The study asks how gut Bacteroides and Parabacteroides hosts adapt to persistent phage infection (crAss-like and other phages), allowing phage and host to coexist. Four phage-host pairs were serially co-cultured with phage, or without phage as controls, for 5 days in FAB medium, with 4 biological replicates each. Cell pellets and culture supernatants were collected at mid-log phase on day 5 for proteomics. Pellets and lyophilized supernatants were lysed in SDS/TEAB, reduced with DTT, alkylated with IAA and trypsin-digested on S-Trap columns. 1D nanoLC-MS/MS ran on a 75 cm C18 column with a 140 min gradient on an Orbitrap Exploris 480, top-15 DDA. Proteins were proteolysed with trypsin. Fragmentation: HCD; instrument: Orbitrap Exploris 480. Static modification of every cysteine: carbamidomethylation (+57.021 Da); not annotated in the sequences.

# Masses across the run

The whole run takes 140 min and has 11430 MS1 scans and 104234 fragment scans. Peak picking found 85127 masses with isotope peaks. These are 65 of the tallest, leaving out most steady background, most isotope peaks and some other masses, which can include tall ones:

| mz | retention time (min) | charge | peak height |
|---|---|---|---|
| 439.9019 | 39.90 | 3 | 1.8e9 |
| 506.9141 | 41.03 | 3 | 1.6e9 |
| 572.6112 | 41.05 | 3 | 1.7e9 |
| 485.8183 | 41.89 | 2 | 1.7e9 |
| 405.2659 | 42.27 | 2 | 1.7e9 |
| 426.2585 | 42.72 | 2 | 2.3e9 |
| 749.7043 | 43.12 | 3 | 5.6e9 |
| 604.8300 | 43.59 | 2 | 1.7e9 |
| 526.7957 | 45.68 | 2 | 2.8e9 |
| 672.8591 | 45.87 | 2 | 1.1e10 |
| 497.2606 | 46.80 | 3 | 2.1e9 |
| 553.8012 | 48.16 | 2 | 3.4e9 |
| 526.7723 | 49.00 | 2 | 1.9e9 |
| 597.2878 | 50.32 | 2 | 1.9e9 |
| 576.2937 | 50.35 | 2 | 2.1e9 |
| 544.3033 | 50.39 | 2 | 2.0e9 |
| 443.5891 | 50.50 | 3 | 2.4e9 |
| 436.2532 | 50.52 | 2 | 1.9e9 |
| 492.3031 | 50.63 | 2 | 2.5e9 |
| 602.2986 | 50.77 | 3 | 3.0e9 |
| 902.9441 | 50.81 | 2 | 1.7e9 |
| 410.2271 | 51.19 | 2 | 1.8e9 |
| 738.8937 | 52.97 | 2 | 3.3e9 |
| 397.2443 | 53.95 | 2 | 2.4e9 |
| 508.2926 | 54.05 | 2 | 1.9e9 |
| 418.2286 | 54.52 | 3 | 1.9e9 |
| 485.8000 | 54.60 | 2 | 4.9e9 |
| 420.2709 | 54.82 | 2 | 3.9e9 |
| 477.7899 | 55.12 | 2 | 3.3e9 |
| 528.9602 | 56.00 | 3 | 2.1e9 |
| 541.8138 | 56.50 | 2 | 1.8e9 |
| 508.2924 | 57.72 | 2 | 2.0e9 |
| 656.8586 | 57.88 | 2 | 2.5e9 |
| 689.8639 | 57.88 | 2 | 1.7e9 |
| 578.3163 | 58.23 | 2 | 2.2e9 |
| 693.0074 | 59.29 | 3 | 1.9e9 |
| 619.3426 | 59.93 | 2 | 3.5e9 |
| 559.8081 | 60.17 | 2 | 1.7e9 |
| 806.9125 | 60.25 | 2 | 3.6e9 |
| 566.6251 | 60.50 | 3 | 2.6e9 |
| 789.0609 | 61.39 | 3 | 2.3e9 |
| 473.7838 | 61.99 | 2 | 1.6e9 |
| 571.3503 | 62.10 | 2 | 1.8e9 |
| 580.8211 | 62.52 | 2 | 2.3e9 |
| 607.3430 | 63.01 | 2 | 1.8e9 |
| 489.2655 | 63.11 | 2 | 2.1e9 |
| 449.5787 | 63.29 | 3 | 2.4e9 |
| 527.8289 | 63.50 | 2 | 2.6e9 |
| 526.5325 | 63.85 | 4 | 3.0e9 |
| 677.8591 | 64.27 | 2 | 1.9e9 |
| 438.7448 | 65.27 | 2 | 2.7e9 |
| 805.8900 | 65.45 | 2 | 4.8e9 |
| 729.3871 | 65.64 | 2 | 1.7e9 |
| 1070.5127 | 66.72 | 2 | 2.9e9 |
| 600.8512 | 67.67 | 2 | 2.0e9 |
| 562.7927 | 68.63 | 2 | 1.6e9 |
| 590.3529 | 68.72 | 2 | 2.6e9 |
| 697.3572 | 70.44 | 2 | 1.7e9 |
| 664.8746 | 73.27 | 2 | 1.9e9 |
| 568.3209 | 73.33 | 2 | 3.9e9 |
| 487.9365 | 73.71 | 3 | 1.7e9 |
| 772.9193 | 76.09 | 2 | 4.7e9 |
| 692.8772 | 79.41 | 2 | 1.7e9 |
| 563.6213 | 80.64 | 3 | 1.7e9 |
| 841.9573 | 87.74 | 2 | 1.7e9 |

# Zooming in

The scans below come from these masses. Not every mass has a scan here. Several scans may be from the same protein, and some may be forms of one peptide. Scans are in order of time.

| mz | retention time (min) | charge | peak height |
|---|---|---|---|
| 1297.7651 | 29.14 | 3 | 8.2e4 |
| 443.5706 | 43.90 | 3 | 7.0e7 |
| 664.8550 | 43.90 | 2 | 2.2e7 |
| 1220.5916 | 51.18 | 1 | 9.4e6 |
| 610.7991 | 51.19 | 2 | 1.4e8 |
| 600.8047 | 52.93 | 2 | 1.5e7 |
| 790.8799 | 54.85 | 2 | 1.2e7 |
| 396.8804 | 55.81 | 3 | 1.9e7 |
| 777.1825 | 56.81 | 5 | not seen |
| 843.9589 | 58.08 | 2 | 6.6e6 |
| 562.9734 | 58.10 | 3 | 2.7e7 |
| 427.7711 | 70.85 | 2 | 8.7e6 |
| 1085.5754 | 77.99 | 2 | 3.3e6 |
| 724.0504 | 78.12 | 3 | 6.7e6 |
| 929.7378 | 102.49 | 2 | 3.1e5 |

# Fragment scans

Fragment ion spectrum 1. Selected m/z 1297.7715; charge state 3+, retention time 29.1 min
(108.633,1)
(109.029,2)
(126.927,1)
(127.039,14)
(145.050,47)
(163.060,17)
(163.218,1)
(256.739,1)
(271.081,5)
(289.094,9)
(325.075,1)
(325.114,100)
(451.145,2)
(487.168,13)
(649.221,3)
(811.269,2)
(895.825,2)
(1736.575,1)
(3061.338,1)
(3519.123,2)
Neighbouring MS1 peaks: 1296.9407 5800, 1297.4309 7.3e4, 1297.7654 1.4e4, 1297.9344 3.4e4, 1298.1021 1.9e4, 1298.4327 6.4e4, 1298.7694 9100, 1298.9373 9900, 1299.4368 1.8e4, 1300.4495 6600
Proposed peptide: unknown

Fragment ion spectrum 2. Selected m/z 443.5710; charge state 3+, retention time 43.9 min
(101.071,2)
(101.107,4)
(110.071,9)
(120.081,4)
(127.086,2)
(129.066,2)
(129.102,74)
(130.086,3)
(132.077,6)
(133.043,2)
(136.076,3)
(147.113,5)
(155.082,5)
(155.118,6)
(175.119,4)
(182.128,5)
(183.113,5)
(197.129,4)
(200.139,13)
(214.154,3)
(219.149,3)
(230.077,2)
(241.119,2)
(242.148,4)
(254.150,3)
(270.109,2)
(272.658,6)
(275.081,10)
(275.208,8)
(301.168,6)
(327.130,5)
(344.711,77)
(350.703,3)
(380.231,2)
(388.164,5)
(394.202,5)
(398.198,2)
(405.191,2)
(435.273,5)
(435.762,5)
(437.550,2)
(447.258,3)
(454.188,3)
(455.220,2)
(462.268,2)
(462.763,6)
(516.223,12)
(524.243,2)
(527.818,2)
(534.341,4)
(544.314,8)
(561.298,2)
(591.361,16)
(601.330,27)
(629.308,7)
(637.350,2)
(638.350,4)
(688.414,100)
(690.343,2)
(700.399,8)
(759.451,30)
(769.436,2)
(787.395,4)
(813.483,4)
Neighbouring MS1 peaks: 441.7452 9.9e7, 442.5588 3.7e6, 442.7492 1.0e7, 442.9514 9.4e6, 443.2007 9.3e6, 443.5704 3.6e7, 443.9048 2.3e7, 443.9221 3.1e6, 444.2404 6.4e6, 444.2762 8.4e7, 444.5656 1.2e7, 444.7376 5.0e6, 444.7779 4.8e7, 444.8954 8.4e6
Proposed peptide: NCLQIVGPGDKK (99%)
Peaks accounted for: y1-H2O = 129.102 | y6 = 601.330 | b4 = 516.223 | b2 = 275.081 | y7 = 700.399 | y2 = 275.208 | y5 = 544.314 | b5 = 629.308 | y6 2+ = 301.168 | y5 2+ = 272.658 | y9-NH3 2+ = 462.763 | b3 = 388.164 | y1 = 147.113 | int GPGD = 327.130 | immonium K = 101.107 | y8 = 813.483 | y1-NH3 = 130.086 | int VGP = 254.150 | y4 = 447.258 | y7 2+ = 350.703 | immonium C(cam) = 133.043 | y9-H2O 2+ = 462.268 | int PGD = 270.109 | y10 2+ = 527.818 | immonium Q = 101.071
Likely also present: KAPGVIFR [z=2] - y1 = 175.119 | b2 = 200.139 | y3 = 435.273 | y4 = 534.341 | y5 = 591.361 | y6 = 688.414 | y7 = 759.451

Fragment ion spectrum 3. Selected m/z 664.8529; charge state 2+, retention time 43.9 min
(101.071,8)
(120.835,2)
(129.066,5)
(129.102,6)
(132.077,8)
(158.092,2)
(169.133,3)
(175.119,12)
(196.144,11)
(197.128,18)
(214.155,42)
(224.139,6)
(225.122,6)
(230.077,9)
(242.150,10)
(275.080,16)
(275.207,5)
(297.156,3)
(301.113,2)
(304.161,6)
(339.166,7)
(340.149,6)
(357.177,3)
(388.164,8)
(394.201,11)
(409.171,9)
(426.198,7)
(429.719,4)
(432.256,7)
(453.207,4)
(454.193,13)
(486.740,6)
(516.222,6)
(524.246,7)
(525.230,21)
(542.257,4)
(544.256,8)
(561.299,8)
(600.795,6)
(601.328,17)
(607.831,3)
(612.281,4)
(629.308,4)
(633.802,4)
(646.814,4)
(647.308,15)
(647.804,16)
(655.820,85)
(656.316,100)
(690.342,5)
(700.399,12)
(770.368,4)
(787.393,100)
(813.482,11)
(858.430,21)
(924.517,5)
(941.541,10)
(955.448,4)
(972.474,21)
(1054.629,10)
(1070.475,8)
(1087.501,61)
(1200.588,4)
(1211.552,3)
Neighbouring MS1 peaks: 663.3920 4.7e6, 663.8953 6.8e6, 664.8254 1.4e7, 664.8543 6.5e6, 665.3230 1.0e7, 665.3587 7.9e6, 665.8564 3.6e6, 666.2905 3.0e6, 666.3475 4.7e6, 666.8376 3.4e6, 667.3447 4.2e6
Same neutral mass as scan 2, in a different charge state and at about the same time. Recurring here: that scan's b2, b3, b4, b5, y2, y6, y7 and y8.
Proposed peptide: NCLQIVGPGDKK (90%)
Peaks accounted for: y6 = 601.328 | b2 = 275.080 | y7 = 700.399 | y8 = 813.482 | y10 = 1054.629 | y9 = 941.541 | immonium Q = 101.071 | b3 = 388.164 | b4 = 516.222 | y1-H2O = 129.102 | y2 = 275.207 | y9-NH3 = 924.517 | b5-NH3 = 612.281 | b5 = 629.308 | y11 2+ = 607.831

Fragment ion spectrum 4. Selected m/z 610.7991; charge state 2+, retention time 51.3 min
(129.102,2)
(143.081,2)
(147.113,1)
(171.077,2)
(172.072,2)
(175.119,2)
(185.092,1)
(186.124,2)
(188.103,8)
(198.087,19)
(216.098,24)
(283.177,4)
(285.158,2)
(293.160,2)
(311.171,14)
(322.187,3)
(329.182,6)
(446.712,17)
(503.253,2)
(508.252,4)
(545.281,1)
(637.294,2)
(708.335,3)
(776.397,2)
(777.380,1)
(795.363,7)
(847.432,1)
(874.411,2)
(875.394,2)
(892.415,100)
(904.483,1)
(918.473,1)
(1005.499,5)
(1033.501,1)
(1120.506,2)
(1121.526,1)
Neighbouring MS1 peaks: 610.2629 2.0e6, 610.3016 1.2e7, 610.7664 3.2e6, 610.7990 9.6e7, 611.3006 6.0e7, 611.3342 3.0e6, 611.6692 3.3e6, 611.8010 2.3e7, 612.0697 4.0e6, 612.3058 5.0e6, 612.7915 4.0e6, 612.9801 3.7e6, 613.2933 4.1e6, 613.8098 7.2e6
Proposed peptide: NTIPSAEGEFR (99%)
Peaks accounted for: y8 = 892.415 | b2 = 216.098 | b2-H2O = 198.087 | y8 2+ = 446.712 | b3-H2O = 311.171 | a2 = 188.103 | y7 = 795.363 | b3 = 329.182 | y9 = 1005.499 | y4 = 508.252 | y2 = 322.187 | y6 = 708.335 | y1 = 175.119 | y8-NH3 = 875.394 | y9 2+ = 503.253 | y5 = 637.294 | y8-H2O = 874.411 | int PS = 185.092
Likely also present: VSDAASQWEVK [z=2] - y1 = 147.113 | y6 = 776.397 | y7 = 847.432 | y8 = 918.473 | y9 = 1033.501

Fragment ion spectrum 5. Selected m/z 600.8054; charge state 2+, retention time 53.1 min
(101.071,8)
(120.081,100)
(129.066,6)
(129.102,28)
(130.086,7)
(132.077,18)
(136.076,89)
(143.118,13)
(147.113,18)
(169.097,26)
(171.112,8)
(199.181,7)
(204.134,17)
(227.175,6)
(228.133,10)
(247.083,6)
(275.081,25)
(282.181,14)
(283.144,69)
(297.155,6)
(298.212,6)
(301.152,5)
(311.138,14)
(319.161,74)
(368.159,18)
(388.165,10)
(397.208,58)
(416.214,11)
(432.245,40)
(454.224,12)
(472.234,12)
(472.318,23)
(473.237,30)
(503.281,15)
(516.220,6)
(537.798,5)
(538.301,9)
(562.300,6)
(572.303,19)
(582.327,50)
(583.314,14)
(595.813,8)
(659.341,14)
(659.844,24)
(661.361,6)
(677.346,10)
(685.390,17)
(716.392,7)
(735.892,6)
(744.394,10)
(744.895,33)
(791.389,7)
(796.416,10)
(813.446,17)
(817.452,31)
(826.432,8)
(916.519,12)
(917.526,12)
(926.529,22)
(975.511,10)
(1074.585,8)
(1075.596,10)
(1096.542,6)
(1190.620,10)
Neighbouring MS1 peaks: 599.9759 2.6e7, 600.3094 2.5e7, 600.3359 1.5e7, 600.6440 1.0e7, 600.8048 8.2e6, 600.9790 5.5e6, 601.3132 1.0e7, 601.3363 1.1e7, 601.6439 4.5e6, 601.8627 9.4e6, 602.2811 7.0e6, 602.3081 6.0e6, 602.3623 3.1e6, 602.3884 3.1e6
Against scan 2, this peptide measures about 128.09 Da lighter. Recurring here: that scan's b2, b3, b4 and y1. Moved by the same mass: scan 2's y4 to 319.161 (y3 here), y5 to 416.214 (y4 here), y6 to 473.237 (y5 here), y7 to 572.303 (y6 here), y8 to 685.390 (y7 here).
Proposed peptide: NCLQIVGPGDK (99%)
Peaks accounted for: y3 = 319.161 | y5 = 473.237 | y1-H2O = 129.102 | b2 = 275.081 | y9 = 926.529 | y6 = 572.303 | y1 = 147.113 | y8 = 813.446 | y7 = 685.390 | y4 = 416.214 | y8-NH3 = 796.416 | b3 = 388.165 | immonium Q = 101.071 | y1-NH3 = 130.086 | b4 = 516.220 | a2 = 247.083 | y3-H2O = 301.152
Likely also present: FYGLGADGTVGANKNSVK [z=3] - b2 = 311.138 | b3 = 368.159 | y8 = 817.452 | y9 = 916.519 | y11 = 1074.585

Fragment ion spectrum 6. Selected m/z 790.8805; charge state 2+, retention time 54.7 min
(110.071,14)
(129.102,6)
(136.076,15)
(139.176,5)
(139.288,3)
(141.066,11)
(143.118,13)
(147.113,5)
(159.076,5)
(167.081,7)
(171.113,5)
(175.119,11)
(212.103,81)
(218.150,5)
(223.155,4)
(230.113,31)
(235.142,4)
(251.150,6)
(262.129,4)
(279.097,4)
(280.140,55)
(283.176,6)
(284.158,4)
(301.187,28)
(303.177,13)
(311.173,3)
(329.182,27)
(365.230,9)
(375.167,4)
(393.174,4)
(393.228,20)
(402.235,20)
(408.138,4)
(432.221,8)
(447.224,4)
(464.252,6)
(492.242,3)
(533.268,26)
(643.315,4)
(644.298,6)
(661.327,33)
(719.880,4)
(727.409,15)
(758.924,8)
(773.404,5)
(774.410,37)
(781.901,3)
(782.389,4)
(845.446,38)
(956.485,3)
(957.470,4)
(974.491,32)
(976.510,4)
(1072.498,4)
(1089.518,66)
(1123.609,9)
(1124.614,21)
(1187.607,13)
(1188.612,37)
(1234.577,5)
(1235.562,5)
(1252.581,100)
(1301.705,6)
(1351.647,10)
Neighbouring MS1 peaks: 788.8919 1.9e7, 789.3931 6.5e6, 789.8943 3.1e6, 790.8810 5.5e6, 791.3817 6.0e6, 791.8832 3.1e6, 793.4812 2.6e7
Proposed peptide: GTAVYDEALQTEQR (99%)
Peaks accounted for: y10 = 1252.581 | b3-H2O = 212.103 | y9 = 1089.518 | y7 = 845.446 | y6 = 774.410 | y5 = 661.327 | y8 = 974.491 | b3 = 230.113 | a4 = 301.187 | b4 = 329.182 | y4 = 533.268 | immonium Y = 136.076 | y2 = 303.177 | int AV-CO = 143.118 | y1 = 175.119 | b2-H2O = 141.066 | y11 = 1351.647 | y3 = 432.221 | y5-NH3 = 644.298 | a5 = 464.252 | y10-NH3 = 1235.562 | y10-H2O = 1234.577 | int AV = 171.113 | b2 = 159.076 | y9-NH3 = 1072.498 | int YD = 279.097 | y8-NH3 = 957.470 | y5-H2O = 643.315 | int YDE = 408.138 | y8-H2O = 956.485 | b5 = 492.242 | b4-H2O = 311.173

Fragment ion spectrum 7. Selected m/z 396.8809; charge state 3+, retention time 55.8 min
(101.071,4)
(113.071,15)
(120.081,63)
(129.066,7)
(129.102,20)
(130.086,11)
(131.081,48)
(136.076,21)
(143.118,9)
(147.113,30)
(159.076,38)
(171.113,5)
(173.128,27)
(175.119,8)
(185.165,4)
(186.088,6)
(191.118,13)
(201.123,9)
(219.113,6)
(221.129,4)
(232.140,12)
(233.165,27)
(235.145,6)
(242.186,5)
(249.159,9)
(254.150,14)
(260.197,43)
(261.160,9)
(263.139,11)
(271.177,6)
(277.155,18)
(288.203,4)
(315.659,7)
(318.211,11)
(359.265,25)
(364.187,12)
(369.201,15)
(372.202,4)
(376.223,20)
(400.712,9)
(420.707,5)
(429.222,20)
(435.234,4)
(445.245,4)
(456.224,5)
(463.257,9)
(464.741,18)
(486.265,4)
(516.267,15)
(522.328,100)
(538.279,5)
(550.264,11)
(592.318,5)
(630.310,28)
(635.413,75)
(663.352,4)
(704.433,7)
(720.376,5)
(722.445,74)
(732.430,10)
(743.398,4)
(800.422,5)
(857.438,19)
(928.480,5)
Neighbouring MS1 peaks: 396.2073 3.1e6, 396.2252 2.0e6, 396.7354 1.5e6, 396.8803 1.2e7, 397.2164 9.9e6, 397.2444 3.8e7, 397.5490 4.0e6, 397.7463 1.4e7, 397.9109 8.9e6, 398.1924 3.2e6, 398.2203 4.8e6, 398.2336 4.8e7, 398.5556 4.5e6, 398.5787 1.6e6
Proposed peptide: FLAGFTEYLK (95%)
Peaks accounted for: immonium F = 120.081 | y2 = 260.197 | y1 = 147.113 | a2 = 233.165 | immonium Y = 136.076 | y1-H2O = 129.102 | y7 2+ = 429.222 | y7 = 857.438 | y8 2+ = 464.741 | y1-NH3 = 130.086 | b2 = 261.160 | y6 2+ = 400.712 | y8-NH3 2+ = 456.224 | y7-NH3 2+ = 420.707 | y2-H2O = 242.186 | y8 = 928.480 | y6 = 800.422
Likely also present: ASIYVLK [z=2] - b2 = 159.076 | y3 = 359.265 | y4 = 522.328 | y5 = 635.413 | y6 = 722.445

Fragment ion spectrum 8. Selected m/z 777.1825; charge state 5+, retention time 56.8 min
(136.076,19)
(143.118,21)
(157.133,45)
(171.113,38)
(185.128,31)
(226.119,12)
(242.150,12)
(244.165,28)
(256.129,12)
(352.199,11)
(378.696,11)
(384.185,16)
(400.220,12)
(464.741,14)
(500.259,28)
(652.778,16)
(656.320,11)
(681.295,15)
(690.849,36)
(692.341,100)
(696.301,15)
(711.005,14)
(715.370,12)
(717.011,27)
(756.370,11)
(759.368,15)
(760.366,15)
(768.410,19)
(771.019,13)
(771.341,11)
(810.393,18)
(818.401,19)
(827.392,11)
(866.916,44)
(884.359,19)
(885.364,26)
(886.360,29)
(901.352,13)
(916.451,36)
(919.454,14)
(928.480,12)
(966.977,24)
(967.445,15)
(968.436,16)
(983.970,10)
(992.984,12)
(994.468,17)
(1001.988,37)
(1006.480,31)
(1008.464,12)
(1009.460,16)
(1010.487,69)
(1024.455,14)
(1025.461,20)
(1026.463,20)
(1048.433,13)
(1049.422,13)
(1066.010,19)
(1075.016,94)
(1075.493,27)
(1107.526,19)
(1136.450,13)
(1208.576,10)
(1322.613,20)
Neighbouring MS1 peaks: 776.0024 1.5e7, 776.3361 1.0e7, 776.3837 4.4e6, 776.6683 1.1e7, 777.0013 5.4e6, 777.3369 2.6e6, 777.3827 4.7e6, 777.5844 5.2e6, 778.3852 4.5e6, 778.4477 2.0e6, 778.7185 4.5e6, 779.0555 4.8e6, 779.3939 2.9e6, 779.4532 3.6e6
Proposed peptide: unassigned

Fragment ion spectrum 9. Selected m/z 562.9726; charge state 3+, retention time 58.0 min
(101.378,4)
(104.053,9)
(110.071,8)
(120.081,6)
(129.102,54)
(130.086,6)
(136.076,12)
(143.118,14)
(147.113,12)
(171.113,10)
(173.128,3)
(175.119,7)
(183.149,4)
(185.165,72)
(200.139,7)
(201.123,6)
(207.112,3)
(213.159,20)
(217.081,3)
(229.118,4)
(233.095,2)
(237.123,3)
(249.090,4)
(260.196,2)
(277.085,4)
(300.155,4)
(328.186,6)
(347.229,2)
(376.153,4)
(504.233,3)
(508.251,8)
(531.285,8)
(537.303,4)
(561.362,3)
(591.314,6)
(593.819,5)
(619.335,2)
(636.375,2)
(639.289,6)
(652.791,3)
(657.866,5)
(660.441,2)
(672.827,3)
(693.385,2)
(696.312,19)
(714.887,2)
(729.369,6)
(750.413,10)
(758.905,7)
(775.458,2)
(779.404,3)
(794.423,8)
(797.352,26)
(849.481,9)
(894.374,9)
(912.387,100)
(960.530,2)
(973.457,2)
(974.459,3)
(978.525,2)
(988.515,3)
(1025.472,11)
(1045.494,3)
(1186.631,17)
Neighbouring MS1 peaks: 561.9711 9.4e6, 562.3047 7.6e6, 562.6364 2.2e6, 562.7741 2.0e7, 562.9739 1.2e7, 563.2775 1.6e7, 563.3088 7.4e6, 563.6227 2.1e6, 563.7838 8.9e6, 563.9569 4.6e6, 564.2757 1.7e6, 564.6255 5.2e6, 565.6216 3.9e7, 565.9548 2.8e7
Proposed peptide: VAMAKPENADVTISLK (99%)
Peaks accounted for: y1-H2O = 129.102 | y11 = 1186.631 | a2 = 143.118 | y1 = 147.113 | b2 = 171.113 | immonium M = 104.053 | y15 2+ = 794.423 | y14 2+ = 758.905 | y1-NH3 = 130.086 | y12 2+ = 657.866 | y11 2+ = 593.819 | y5 = 561.362 | y2 = 260.196 | y7 = 775.458 | y3 = 347.229 | y13 2+ = 693.385 | y9 = 960.530
Likely also present: VIDTGMGFER [z=2] - y1 = 175.119 | b2 = 213.159 | b3 = 328.186 | y4 = 508.251 | y5 = 639.289 | y6 = 696.312 | y8 = 912.387 | y9 = 1025.472

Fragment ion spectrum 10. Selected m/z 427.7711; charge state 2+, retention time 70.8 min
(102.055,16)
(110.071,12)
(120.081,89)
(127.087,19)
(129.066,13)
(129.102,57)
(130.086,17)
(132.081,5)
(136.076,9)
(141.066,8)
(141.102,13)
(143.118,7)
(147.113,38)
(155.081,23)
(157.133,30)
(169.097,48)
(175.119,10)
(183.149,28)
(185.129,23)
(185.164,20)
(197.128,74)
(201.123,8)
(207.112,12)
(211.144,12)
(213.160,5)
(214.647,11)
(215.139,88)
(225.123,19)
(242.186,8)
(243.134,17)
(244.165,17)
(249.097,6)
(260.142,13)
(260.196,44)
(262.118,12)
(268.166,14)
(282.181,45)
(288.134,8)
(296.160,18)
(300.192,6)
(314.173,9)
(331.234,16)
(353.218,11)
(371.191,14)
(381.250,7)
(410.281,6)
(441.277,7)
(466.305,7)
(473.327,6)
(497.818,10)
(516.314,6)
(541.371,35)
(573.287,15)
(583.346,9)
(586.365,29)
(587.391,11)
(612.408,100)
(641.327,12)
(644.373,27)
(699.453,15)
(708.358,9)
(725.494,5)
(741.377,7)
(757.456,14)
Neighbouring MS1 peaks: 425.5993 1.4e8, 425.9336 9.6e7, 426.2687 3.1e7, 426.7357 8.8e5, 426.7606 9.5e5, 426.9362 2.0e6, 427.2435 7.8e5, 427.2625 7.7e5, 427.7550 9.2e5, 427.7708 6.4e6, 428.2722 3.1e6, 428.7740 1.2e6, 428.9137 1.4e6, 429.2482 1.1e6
Proposed peptide: ELALPALK (90%); EIALPALK (10%)
The sequence fits with Ile and with Leu.
Peaks accounted for under the best match: y6 = 612.408 | a2 = 215.139 | y1-H2O = 129.102 | int ALP = 282.181 | y2 = 260.196 | y1 = 147.113 | y5 = 541.371 | b2-H2O = 225.123 | b3-H2O = 296.160 | y1-NH3 = 130.086 | b2 = 243.134 | y3 = 331.234 | a1 = 102.055 | int ALPA = 353.218 | y4 2+ = 214.647 | b3 = 314.173 | y2-H2O = 242.186 | y7 = 725.494

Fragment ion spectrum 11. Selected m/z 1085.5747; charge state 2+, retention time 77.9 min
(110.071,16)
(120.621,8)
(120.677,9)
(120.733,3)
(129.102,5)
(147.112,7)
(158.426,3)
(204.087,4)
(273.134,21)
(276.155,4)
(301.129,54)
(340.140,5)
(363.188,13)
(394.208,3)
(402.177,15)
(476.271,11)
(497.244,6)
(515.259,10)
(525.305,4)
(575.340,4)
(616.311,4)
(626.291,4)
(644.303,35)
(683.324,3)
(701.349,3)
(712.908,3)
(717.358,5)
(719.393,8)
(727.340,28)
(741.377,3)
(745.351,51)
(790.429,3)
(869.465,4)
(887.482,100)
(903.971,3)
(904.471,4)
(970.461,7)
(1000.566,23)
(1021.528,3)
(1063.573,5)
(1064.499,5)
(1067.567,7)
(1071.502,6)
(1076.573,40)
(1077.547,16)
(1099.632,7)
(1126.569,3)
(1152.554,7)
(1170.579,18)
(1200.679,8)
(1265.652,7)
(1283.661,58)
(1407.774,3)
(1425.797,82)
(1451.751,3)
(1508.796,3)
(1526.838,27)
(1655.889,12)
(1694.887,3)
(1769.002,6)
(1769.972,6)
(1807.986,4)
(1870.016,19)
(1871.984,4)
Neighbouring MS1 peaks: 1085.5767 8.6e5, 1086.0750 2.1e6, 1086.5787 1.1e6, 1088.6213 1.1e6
Proposed peptide: HYTLETPQTVIPAGSVLSEK (99%)
Peaks accounted for: y9 = 887.482 | y14 = 1425.797 | b11 = 1283.661 | b2 = 301.129 | b6 = 745.351 | precursor-H2O 2+ = 1076.573 | b5 = 644.303 | b6-H2O = 727.340 | y15 = 1526.838 | y10 = 1000.566 | a2 = 273.134 | y18 = 1870.016 | b10 = 1170.579 | immonium H = 110.071 | b3 = 402.177 | y3 = 363.188 | y16 = 1655.889 | y4 = 476.271 | b4 = 515.259 | y7 = 719.393 | y12 = 1200.679 | y11 = 1099.632 | y1 = 147.112 | b11-H2O = 1265.652 | b8 = 970.461 | b9 = 1071.502 | a6 = 717.358 | y1-H2O = 129.102 | y2 = 276.155 | y5 = 575.340 | y9-H2O = 869.465 | b5-H2O = 626.291 | a5 = 616.311 | int PAGSVL = 525.305 | y8 = 790.429 | b16 = 1694.887 | b13 = 1451.751 | y14-H2O = 1407.774

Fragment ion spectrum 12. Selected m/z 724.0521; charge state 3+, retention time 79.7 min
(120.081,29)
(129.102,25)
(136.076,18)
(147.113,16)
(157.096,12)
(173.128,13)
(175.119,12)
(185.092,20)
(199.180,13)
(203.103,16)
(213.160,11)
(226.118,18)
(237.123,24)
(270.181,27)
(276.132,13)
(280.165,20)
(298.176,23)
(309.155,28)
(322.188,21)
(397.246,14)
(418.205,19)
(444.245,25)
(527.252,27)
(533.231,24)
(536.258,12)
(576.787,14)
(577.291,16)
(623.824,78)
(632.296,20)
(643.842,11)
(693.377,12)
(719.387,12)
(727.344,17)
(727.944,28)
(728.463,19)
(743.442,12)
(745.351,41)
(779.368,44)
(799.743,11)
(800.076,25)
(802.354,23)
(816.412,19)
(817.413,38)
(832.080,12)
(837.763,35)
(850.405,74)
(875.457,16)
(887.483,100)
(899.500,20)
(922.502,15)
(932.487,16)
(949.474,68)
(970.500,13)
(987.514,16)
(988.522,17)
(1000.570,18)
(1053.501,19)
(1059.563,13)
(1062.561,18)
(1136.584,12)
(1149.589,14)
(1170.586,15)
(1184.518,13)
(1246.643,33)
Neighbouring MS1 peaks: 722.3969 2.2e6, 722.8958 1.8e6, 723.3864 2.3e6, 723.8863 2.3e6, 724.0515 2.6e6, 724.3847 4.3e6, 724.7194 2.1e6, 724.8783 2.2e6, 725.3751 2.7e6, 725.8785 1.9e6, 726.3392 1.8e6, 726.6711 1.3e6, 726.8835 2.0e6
Same neutral mass as scan 11, at another charge, but 2 min later. Recurring here: scan 11's b6, b10, y1, y7, y9 and y10.
Proposed peptide: HYTLETPQTVIPAGSVLSEK (90%)
Peaks accounted for: y9 = 887.483 | b6 = 745.351 | b9-H2O 2+ = 527.252 | y1-H2O = 129.102 | y9 2+ = 444.245 | b9-H2O = 1053.501 | int PAG = 226.118 | immonium Y = 136.076 | y10 = 1000.570 | b6-H2O = 727.344 | b10-H2O 2+ isotope = 577.291 | y1 = 147.113 | b10 = 1170.586 | b10-H2O 2+ = 576.787 | y7 = 719.387 | b9 2+ = 536.258

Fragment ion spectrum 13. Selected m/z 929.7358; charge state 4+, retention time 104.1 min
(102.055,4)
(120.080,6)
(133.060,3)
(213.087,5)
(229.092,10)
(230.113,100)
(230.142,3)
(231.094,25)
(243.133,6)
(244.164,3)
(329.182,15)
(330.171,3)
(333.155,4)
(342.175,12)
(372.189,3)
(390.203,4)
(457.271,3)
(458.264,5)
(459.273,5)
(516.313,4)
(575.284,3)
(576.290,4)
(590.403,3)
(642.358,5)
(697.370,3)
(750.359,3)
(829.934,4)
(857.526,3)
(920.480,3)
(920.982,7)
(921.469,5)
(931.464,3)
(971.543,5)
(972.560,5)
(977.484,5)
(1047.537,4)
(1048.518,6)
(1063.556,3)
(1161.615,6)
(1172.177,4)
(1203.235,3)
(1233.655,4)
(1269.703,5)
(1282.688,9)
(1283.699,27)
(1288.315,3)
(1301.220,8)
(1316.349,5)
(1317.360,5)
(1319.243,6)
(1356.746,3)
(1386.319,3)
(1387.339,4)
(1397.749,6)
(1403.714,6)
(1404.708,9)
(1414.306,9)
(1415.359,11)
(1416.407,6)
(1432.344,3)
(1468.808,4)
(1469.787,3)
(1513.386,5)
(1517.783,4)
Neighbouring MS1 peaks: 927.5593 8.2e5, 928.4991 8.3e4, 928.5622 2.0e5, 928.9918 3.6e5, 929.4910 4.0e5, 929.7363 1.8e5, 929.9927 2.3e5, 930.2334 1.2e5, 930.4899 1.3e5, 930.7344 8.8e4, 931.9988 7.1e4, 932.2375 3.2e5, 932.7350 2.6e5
Proposed peptide: unidentified

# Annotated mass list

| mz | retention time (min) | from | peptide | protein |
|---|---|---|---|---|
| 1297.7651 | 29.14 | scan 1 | unknown | - |
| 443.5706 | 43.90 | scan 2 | NCLQIVGPGDKK | BT-3987-like N-terminal domain-containing protein (A0A6N2WII7) |
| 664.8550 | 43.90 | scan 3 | NCLQIVGPGDKK | BT-3987-like N-terminal domain-containing protein (A0A6N2WII7) |
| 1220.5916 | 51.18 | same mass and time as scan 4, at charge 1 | NTIPSAEGEFR | BT-3987-like N-terminal domain-containing protein (A0A6N2WII7) |
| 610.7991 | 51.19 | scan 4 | NTIPSAEGEFR | BT-3987-like N-terminal domain-containing protein (A0A6N2WII7) |
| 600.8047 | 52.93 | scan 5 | NCLQIVGPGDK | BT-3987-like N-terminal domain-containing protein (A0A6N2WII7) |
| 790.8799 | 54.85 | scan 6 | GTAVYDEALQTEQR | nadX |
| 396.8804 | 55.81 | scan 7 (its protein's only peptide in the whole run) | FLAGFTEYLK | Tyr recombinase domain-containing protein (A0A1Y4VVU0) (rests on one peptide) |
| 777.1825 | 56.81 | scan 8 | unknown | - |
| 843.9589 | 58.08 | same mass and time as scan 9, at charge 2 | VAMAKPENADVTISLK | BT-3987-like N-terminal domain-containing protein (A0A6N2WII7) |
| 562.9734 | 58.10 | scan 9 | VAMAKPENADVTISLK | BT-3987-like N-terminal domain-containing protein (A0A6N2WII7) |
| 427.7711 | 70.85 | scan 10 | ELALPALK | nadX |
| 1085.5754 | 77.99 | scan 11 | HYTLETPQTVIPAGSVLSEK | BT-3987-like N-terminal domain-containing protein (A0A6N2WII7) |
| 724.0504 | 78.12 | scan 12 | HYTLETPQTVIPAGSVLSEK | BT-3987-like N-terminal domain-containing protein (A0A6N2WII7) |
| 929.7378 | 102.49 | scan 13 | unknown | - |

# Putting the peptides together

- Scans 2, 3, 4, 5, 9, 11 and 12: 5 peptides of BT-3987-like N-terminal domain-containing protein (BILFYP9_03471, A0A6N2WII7, Bacteroides intestinalis). These scans cover residues 47-73, 97-116 and 227-238 of its 384 residues.
- Scans 6 and 10: 2 peptides of L-aspartate dehydrogenase (nadX, A0A6N2SI77, Bacteroides intestinalis). These scans cover residues 83-90 and 160-173 of its 263 residues.